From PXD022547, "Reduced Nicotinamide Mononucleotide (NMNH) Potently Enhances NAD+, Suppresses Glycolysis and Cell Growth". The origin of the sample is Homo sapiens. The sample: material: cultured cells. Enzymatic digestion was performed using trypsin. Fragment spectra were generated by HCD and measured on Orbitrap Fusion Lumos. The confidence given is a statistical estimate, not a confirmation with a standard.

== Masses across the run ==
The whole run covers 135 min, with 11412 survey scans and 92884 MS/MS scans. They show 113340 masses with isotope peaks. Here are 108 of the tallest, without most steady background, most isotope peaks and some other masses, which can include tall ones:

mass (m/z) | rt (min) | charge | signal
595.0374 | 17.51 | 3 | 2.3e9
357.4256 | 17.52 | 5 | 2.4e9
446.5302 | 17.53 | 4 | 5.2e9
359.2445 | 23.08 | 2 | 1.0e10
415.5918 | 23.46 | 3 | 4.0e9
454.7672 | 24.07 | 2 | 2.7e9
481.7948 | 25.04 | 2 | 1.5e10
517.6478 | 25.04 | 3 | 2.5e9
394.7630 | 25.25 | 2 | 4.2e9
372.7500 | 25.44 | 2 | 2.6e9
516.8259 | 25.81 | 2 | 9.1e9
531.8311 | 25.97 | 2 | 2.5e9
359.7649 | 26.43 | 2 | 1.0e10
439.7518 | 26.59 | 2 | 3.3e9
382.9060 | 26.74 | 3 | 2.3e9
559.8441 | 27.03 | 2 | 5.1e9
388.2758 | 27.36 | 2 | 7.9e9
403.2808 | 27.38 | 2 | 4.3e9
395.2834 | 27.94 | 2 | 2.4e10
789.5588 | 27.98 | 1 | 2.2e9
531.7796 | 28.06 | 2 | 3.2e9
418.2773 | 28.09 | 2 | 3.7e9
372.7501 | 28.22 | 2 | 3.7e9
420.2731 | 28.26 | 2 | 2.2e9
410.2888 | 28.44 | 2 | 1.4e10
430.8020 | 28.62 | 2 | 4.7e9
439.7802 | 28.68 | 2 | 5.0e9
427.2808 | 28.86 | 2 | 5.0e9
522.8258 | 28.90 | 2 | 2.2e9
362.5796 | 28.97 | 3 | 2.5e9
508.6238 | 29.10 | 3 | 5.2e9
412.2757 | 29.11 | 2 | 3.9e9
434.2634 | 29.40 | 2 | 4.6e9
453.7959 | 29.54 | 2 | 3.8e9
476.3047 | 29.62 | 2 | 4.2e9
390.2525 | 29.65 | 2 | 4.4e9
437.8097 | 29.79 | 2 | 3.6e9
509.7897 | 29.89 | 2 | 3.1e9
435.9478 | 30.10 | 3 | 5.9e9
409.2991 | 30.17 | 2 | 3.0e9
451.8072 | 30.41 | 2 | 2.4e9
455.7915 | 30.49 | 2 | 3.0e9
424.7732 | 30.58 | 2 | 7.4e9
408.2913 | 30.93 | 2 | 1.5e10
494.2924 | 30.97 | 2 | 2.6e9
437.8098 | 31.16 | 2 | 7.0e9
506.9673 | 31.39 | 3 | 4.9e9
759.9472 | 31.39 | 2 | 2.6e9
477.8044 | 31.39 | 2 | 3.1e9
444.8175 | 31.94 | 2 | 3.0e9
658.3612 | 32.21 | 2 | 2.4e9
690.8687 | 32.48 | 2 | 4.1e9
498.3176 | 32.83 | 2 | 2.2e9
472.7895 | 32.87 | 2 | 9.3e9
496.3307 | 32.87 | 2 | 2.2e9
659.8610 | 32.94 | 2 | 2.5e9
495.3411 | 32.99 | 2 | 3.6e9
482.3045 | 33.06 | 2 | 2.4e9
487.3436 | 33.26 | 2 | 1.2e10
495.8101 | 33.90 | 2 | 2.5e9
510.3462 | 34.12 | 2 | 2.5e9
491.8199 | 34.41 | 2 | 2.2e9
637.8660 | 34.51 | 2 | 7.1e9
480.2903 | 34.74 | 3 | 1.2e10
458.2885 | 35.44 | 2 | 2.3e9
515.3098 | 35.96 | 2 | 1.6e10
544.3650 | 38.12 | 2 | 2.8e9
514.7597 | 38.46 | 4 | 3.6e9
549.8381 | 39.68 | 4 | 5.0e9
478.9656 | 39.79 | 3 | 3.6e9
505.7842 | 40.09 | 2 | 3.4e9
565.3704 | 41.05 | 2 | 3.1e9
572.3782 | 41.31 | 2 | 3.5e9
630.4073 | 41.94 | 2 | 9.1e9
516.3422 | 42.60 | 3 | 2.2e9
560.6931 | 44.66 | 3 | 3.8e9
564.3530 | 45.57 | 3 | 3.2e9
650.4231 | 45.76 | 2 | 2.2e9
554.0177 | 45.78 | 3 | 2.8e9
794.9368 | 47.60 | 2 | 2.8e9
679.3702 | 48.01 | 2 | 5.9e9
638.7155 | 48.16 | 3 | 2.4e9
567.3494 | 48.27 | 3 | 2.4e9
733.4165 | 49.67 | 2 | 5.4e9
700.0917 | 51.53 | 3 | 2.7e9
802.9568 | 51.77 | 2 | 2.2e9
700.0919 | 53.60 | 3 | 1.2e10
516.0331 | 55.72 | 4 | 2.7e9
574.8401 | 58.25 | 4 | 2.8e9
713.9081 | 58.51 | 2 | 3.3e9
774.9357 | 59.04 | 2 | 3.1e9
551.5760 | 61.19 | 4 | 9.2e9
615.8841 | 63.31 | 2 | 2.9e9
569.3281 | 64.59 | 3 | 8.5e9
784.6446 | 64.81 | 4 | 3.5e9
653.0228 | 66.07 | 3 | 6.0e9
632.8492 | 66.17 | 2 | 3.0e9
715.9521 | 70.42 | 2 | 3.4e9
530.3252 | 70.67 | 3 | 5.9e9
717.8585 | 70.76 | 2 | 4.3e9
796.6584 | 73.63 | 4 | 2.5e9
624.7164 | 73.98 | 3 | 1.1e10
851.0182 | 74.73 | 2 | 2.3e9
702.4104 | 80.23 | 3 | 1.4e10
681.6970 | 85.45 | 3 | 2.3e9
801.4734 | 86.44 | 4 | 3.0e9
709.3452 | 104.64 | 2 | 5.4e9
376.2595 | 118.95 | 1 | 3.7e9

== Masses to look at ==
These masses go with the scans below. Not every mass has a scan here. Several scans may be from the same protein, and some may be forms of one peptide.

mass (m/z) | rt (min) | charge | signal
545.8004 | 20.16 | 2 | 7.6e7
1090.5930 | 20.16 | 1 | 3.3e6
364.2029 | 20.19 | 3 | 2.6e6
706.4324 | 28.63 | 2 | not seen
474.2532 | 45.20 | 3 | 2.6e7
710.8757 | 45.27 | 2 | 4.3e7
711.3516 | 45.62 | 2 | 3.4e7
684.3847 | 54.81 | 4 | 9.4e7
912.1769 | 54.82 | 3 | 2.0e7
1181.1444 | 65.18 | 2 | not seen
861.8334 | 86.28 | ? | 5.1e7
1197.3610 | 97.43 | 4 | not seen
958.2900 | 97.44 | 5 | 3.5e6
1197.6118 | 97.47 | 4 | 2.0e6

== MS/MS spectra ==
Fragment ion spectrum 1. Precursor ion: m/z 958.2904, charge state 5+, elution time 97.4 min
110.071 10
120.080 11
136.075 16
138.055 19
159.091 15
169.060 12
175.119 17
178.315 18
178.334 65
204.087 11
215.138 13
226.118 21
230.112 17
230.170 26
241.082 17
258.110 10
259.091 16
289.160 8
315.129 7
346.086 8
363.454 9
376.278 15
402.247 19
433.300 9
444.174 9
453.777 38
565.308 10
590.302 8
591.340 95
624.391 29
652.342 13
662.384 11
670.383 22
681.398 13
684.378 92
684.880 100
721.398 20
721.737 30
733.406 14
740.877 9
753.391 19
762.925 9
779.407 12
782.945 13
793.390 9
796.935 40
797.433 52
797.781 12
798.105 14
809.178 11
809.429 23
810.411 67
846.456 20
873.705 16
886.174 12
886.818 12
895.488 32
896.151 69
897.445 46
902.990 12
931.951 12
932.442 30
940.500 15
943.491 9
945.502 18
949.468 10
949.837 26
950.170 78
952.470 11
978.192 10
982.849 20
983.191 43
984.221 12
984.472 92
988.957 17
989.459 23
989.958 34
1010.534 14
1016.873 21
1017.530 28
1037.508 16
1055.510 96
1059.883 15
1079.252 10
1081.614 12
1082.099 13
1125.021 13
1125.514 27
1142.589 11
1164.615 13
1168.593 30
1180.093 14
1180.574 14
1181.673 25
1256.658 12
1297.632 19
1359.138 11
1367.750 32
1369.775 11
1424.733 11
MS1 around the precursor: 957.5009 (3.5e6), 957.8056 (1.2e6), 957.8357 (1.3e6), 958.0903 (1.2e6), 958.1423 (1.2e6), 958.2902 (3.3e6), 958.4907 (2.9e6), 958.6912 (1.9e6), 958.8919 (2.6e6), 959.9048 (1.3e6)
Putative peptide: [+229.1629]-K[+229.1629]GFDFQWPQPDK[+229.1629]PMFFYVTQGQEEIASSGTSYLNR via the M+1 peak
Match probability: 98%
Ion assignments:
m/z 120.080: imm. F
m/z 136.075: imm. Y
m/z 159.091: imm. W
m/z 175.119: y1
m/z 226.118: PQ internal
m/z 230.112: TQ internal
m/z 230.170: cleaved tag
m/z 241.082: EE-H2O internal
m/z 258.110: QE internal
m/z 259.091: EE internal
m/z 289.160: y2
m/z 315.129: GQE internal
m/z 402.247: y3
m/z 444.174: GQEE internal
m/z 453.777: b4 2+
m/z 565.308: y4
m/z 591.340: b6 2+
m/z 652.342: y5
m/z 684.378: b7 2+
m/z 684.880: b7 2+ M+1
m/z 721.398: b12 3+
m/z 721.737: b12 3+ M+1
m/z 753.391: y6
m/z 793.390: y7-NH3
m/z 796.935: b9 2+
m/z 797.433: b14 3+
m/z 810.411: y7
m/z 846.456: b15 3+
m/z 895.488: b16 3+
m/z 897.445: y8
m/z 945.502: PDK[+229.1629]PMF internal
m/z 949.837: b17 3+
m/z 950.170: b17 3+ M+1
m/z 982.849: b18 3+
m/z 983.191: b18 3+ M+1
m/z 984.472: y9
m/z 1037.508: y10-H2O
m/z 1055.510: y10
m/z 1081.614: b12 2+
m/z 1168.593: y11
m/z 1181.673: b6
m/z 1297.632: y12
m/z 1367.750: b7

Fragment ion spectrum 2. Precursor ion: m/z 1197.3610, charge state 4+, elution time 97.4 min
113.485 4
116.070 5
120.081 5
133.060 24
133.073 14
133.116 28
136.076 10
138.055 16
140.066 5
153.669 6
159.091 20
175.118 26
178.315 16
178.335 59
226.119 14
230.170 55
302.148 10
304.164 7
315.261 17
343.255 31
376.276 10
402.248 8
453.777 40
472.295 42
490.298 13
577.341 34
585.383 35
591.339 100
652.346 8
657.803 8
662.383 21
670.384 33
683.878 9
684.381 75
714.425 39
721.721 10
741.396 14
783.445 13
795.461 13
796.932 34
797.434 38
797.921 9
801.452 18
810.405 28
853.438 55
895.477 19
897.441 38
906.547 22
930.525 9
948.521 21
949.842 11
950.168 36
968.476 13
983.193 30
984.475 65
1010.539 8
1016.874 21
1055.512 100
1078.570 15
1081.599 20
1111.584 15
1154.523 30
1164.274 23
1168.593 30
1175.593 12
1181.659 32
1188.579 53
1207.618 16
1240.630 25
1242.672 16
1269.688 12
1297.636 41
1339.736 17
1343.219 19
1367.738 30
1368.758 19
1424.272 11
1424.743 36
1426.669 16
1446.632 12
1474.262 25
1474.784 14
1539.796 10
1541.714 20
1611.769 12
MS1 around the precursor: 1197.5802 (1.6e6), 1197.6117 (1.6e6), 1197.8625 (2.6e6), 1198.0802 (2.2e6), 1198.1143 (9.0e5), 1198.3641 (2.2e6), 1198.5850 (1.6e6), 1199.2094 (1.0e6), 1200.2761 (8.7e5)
Putative peptide: [+229.1629]-K[+229.1629]GFDFQWPQPDK[+229.1629]PMFFYVTQGQEEIASSGTSYLNR
Match probability: 99%
Ion assignments:
m/z 120.081: imm. F
m/z 136.076: imm. Y
m/z 159.091: imm. W
m/z 175.118: y1
m/z 226.119: PQ internal
m/z 230.170: cleaved tag
m/z 402.248: y3
m/z 453.777: b4 2+
m/z 591.339: b6 2+
m/z 652.346: y5
m/z 684.381: b7 2+
m/z 796.932: b9 2+
m/z 797.434: b14 3+
m/z 810.405: y7
m/z 895.477: b16 3+
m/z 897.441: y8
m/z 906.547: b4
m/z 949.842: b17 3+
m/z 984.475: y9
m/z 1055.512: y10
m/z 1081.599: b12 2+
m/z 1168.593: y11
m/z 1181.659: b6
m/z 1297.636: y12
m/z 1367.738: b7
m/z 1424.272: b17 2+
m/z 1426.669: y13
m/z 1611.769: y15
Likely co-fragmented peptide: [+229.1629]-IEIESFYEGEDFSETLTR, charge 2, m/z 1197.58; its peaks: b2 472.295, y4 490.298, b3 585.383, b4 714.425, b5 801.452, y7 853.438, b6 948.521, b7 1111.584, y10 1154.523, b8 1240.630, y12 1446.632, b11 1541.714

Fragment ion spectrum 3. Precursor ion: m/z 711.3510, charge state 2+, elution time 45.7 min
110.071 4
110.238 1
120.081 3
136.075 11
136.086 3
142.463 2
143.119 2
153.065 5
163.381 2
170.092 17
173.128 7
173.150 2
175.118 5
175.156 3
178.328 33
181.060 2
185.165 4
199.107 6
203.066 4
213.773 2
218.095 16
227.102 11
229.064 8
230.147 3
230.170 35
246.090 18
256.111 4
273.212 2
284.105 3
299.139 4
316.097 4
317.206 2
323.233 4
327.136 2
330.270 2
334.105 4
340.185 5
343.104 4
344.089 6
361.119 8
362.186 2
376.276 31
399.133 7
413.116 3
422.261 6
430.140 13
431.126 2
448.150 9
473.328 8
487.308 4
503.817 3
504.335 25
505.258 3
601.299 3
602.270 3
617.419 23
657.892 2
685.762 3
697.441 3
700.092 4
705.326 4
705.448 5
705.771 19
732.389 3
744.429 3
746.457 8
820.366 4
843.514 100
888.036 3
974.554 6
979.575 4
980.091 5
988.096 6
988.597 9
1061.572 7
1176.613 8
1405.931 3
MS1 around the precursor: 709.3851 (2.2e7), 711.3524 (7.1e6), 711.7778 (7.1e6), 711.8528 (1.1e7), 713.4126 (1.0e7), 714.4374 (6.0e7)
Putative peptide: NMDSMPELQK[+229.1629]
Match probability: 99%
Ion assignments:
m/z 199.107: PE-CO internal
m/z 203.066: DS internal
m/z 218.095: a2
m/z 227.102: PE internal
m/z 229.064: b2-NH3
m/z 230.170: cleaved tag
m/z 246.090: b2
m/z 316.097: MDS-H2O internal
m/z 334.105: MDS internal
m/z 340.185: PEL internal
m/z 343.104: b3-H2O
m/z 344.089: b3-NH3
m/z 361.119: b3
m/z 376.276: y1
m/z 422.261: y5 2+
m/z 430.140: b4-H2O
m/z 431.126: b4-NH3
m/z 448.150: b4
m/z 487.308: y2-NH3
m/z 504.335: y2
m/z 617.419: y3
m/z 746.457: y4
m/z 843.514: y5
m/z 974.554: y6
m/z 1176.613: y8

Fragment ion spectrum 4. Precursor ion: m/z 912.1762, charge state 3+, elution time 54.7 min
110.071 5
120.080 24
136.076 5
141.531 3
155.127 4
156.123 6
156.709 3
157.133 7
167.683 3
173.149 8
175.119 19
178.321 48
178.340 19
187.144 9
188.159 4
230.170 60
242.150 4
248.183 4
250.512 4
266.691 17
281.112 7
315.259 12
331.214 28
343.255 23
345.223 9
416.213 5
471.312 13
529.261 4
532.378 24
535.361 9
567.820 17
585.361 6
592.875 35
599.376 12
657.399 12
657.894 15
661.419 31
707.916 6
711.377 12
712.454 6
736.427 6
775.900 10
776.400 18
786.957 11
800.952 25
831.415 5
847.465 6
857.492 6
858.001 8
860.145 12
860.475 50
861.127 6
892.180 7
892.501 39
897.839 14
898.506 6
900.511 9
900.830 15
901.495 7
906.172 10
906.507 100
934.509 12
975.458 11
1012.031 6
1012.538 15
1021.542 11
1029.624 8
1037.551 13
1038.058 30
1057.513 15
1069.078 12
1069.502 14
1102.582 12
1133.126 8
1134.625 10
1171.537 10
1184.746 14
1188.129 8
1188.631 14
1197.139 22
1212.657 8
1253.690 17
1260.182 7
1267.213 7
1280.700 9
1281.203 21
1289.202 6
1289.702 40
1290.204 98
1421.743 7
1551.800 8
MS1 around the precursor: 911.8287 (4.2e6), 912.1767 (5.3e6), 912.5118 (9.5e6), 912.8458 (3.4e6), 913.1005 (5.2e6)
Putative peptide: [+229.1629]-LQQLK[+229.1629]DETGELSSADEK[+229.1629]R
Match probability: 99%
Ion assignments:
m/z 175.119: y1
m/z 230.170: cleaved tag
m/z 242.150: QL internal
m/z 266.691: y2 2+
m/z 315.259: a1
m/z 331.214: y3 2+
m/z 343.255: b1
m/z 471.312: b2
m/z 532.378: y2
m/z 535.361: b5 2+
m/z 567.820: y8 2+
m/z 592.875: b6 2+
m/z 599.376: b3
m/z 657.399: b7 2+
m/z 661.419: y3
m/z 707.916: b8 2+
m/z 711.377: y11 2+
m/z 712.454: b4
m/z 736.427: b9 2+
m/z 775.900: y12 2+
m/z 776.400: y12 2+ M+1
m/z 800.952: b10 2+
m/z 857.492: b11 2+
m/z 858.001: b11 2+ M+1
m/z 892.501: b12-NH3 2+
m/z 906.172: precursor-H2O 3+
m/z 906.507: precursor-NH3 3+
m/z 934.509: y6
m/z 1012.031: y14 2+
m/z 1021.542: y7
m/z 1037.551: b15 2+
m/z 1038.058: b15 2+ M+1
m/z 1134.625: y8
m/z 1184.746: b6
m/z 1188.129: y17-NH3 2+
m/z 1188.631: y17-NH3 2+ M+1
m/z 1280.700: b17 2+
m/z 1281.203: b17 2+ M+1
m/z 1421.743: y11

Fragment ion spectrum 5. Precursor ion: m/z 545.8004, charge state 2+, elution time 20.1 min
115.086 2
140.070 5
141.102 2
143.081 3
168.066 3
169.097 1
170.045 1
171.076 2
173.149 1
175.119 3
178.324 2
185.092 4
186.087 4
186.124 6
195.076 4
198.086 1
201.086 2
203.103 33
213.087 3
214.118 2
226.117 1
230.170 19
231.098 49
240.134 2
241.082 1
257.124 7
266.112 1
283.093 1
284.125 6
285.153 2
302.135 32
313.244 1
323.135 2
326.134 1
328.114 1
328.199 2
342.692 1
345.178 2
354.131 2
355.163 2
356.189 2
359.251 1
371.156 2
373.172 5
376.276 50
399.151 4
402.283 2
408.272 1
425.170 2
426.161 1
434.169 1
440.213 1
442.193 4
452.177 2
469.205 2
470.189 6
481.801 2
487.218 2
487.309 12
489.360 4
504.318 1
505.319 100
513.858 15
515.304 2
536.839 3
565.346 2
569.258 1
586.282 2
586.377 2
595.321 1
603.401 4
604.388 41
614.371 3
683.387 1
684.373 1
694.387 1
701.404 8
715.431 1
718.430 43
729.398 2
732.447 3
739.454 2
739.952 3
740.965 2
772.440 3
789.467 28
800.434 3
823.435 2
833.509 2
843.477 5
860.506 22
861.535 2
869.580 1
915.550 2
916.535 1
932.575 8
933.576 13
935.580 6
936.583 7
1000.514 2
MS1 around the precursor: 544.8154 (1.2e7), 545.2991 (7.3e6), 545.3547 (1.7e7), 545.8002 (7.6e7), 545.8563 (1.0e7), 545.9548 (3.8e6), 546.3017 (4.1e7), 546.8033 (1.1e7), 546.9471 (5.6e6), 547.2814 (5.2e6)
Putative peptide: TEAANVEK[+229.1629]
Match probability: 99%
Ion assignments:
m/z 115.086: AA-CO internal
m/z 143.081: AA internal
m/z 186.087: AN internal
m/z 186.124: NV-CO internal
m/z 201.086: EA internal
m/z 203.103: a2
m/z 213.087: b2-H2O
m/z 214.118: NV internal
m/z 230.170: cleaved tag
m/z 231.098: b2
m/z 257.124: AAN internal
m/z 284.125: b3-H2O
m/z 302.135: b3
m/z 345.178: a4
m/z 355.163: b4-H2O
m/z 359.251: y1-NH3
m/z 373.172: b4
m/z 376.276: y1
m/z 469.205: b5-H2O
m/z 470.189: b5-NH3
m/z 487.218: b5
m/z 487.309: y2-H2O
m/z 505.319: y2
m/z 569.258: b6-NH3
m/z 586.282: b6
m/z 586.377: y3-H2O
m/z 604.388: y3
m/z 701.404: y4-NH3
m/z 718.430: y4
m/z 772.440: y5-NH3
m/z 789.467: y5
m/z 843.477: y6-NH3
m/z 860.506: y6

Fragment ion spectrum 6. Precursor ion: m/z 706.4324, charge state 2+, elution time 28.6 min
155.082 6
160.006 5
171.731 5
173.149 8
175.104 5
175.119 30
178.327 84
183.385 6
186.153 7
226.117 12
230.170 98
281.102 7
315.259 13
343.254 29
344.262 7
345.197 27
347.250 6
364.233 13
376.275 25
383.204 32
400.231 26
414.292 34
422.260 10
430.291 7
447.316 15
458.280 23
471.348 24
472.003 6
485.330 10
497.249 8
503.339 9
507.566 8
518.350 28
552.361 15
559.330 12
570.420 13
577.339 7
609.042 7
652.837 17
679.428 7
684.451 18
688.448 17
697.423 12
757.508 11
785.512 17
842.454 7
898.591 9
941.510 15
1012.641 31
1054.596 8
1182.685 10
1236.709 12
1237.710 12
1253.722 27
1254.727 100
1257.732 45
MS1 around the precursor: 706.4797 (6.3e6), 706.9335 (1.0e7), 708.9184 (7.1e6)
Putative peptide: K[+229.1629]LVNTINPGAR
Match probability: 90%
Ion assignments:
m/z 175.119: y1
m/z 226.117: PGA internal
m/z 230.170: cleaved tag
m/z 383.204: y4-NH3
m/z 400.231: y4
m/z 471.348: b2
m/z 497.249: y5-NH3
m/z 570.420: b3
m/z 684.451: b4
m/z 697.423: precursor-H2O 2+
m/z 757.508: a5
m/z 785.512: b5
m/z 842.454: y8
m/z 898.591: b6
m/z 941.510: y9
m/z 1012.641: b7
m/z 1054.596: y10

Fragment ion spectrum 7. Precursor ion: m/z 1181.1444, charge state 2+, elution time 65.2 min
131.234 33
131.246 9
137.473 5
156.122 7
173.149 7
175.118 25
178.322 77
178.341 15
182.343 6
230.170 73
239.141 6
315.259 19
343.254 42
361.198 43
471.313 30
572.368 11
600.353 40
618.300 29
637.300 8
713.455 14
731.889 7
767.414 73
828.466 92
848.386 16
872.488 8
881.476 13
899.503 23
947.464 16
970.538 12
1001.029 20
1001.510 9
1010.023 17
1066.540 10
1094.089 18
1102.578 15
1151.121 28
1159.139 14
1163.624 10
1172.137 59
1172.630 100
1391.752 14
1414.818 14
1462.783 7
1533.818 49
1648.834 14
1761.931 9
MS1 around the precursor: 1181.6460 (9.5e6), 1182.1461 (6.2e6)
Putative peptide: [+229.1629]-LQELDAASK[+229.1629]VTEQEWR
Match probability: 99%
Ion assignments:
m/z 175.118: y1
m/z 230.170: cleaved tag
m/z 315.259: a1
m/z 343.254: b1
m/z 361.198: y2
m/z 471.313: b2
m/z 572.368: a3
m/z 600.353: b3
m/z 618.300: y4
m/z 731.889: y10 2+
m/z 767.414: y11 2+
m/z 828.466: b5
m/z 848.386: y6
m/z 872.488: b12 2+
m/z 881.476: y13 2+
m/z 899.503: b6
m/z 947.464: y7
m/z 970.538: b7
m/z 1001.029: y15-H2O 2+
m/z 1001.510: y15-NH3 2+
m/z 1010.023: y15 2+
m/z 1094.089: b15 2+
m/z 1172.137: precursor-H2O 2+
m/z 1172.630: precursor-NH3 2+
m/z 1391.752: y9
m/z 1414.818: b9
m/z 1462.783: y10
m/z 1533.818: y11
m/z 1648.834: y12
m/z 1761.931: y13

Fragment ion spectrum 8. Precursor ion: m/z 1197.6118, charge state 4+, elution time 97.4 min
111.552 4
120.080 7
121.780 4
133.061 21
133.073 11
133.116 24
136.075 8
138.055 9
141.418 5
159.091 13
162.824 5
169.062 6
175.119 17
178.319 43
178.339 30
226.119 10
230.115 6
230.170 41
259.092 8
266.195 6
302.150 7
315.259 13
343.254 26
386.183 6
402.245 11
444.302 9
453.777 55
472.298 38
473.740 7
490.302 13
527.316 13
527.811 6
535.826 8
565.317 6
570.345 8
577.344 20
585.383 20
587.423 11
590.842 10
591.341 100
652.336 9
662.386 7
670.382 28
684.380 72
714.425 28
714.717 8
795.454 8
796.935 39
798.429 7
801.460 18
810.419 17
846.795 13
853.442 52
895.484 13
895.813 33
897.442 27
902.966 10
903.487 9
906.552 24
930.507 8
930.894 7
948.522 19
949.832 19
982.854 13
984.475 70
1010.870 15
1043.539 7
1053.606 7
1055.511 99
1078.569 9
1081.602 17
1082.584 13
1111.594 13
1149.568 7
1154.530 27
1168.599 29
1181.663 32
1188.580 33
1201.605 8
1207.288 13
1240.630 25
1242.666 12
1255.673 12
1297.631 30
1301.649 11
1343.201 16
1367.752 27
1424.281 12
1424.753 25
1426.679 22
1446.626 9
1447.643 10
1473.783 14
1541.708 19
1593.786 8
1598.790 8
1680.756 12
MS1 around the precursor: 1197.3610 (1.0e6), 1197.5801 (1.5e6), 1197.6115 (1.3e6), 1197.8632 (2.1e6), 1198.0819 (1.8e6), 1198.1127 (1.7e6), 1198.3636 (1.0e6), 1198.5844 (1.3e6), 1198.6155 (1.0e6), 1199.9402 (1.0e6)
Putative peptide: [+229.1629]-K[+229.1629]GFDFQWPQPDK[+229.1629]PMFFYVTQGQEEIASSGTSYLNR via the M+1 peak
Match probability: 98%
Ion assignments:
m/z 120.080: imm. F
m/z 136.075: imm. Y
m/z 159.091: imm. W
m/z 175.119: y1
m/z 226.119: PQ internal
m/z 230.115: TQ internal
m/z 230.170: cleaved tag
m/z 259.092: EE internal
m/z 402.245: y3
m/z 453.777: b4 2+
m/z 527.316: b5 2+
m/z 565.317: y4
m/z 570.345: PDK[+229.1629] internal
m/z 587.423: b1
m/z 591.341: b6 2+
m/z 652.336: y5
m/z 684.380: b7 2+
m/z 795.454: PQPDK[+229.1629] internal
m/z 796.935: b9 2+
m/z 810.419: y7
m/z 895.484: b16 3+
m/z 895.813: b16 3+ M+1
m/z 897.442: y8
m/z 902.966: b11 2+
m/z 906.552: b4
m/z 949.832: b17 3+
m/z 982.854: b18 3+
m/z 984.475: y9
m/z 1053.606: b5
m/z 1055.511: y10
m/z 1081.602: b12 2+
m/z 1168.599: y11
m/z 1181.663: b6
m/z 1297.631: y12
m/z 1367.752: b7
m/z 1426.679: y13
m/z 1473.783: b18 2+

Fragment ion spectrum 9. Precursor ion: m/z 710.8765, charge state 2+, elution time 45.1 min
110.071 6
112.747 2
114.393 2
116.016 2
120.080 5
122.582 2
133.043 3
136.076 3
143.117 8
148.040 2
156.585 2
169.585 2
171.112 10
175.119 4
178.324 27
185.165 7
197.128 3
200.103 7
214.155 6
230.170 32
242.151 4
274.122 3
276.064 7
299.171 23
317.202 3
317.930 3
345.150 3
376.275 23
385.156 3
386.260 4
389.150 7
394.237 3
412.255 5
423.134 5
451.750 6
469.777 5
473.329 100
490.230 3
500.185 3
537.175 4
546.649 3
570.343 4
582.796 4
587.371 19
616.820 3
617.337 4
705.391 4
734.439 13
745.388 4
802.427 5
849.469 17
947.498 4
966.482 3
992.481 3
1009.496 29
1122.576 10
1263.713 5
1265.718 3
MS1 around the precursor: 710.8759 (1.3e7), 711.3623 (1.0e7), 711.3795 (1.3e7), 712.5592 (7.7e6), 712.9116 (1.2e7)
Putative peptide: VAQLC[+57.0215]DFNPK[+229.1629]
Match probability: 99%
Ion assignments:
m/z 120.080: imm. F
m/z 133.043: imm. C(cam)
m/z 143.117: a2
m/z 171.112: b2
m/z 200.103: AQ internal
m/z 214.155: QL-CO internal
m/z 230.170: cleaved tag
m/z 242.151: QL internal
m/z 274.122: LC[+57.0215] internal
m/z 276.064: C[+57.0215]D internal
m/z 299.171: b3
m/z 376.275: y1
m/z 389.150: LC[+57.0215]D internal
m/z 412.255: b4
m/z 423.134: C[+57.0215]DF internal
m/z 473.329: y2
m/z 537.175: C[+57.0215]DFN internal
m/z 570.343: y3-NH3
m/z 587.371: y3
m/z 616.820: y8-H2O 2+
m/z 734.439: y4
m/z 849.469: y5
m/z 1009.496: y6
m/z 1122.576: y7

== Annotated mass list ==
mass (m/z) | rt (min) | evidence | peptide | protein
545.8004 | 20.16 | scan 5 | TEAANVEK[+229.1629] | UPF1
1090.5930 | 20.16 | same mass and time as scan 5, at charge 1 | TEAANVEK[+229.1629] | UPF1
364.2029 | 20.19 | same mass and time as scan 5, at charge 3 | TEAANVEK[+229.1629] | UPF1
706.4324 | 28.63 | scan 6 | K[+229.1629]LVNTINPGAR | UPF1
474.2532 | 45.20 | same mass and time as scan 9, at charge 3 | VAQLC[+57.0215]DFNPK[+229.1629] | CLTB
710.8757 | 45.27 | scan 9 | VAQLC[+57.0215]DFNPK[+229.1629] | CLTB
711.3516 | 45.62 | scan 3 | NMDSMPELQK[+229.1629] | UPF1
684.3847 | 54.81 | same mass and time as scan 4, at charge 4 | [+229.1629]-LQQLK[+229.1629]DETGELSSADEK[+229.1629]R | UPF1
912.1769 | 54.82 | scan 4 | [+229.1629]-LQQLK[+229.1629]DETGELSSADEK[+229.1629]R | UPF1
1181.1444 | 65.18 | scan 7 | [+229.1629]-LQELDAASK[+229.1629]VTEQEWR | CLTB
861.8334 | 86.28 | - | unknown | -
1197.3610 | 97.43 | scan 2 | [+229.1629]-K[+229.1629]GFDFQWPQPDK[+229.1629]PMFFYVTQGQEEIASSGTSYLNR | UPF1
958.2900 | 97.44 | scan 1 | [+229.1629]-K[+229.1629]GFDFQWPQPDK[+229.1629]PMFFYVTQGQEEIASSGTSYLNR via the M+1 peak | UPF1
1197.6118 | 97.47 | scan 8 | [+229.1629]-K[+229.1629]GFDFQWPQPDK[+229.1629]PMFFYVTQGQEEIASSGTSYLNR via the M+1 peak | UPF1

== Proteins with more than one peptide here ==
- Scans 1, 2, 3, 4, 5, 6 and 8: 5 peptides of Regulator of nonsense transcripts 1 (UPF1, Q92900). These scans cover residues 578-605, 744-786 and 929-939 of its 1129 residues.
- Scans 7 and 9: 2 peptides of Clathrin light chain B (CLTB, P09497). These scans cover residues 114-129 and 195-204 of its 229 residues.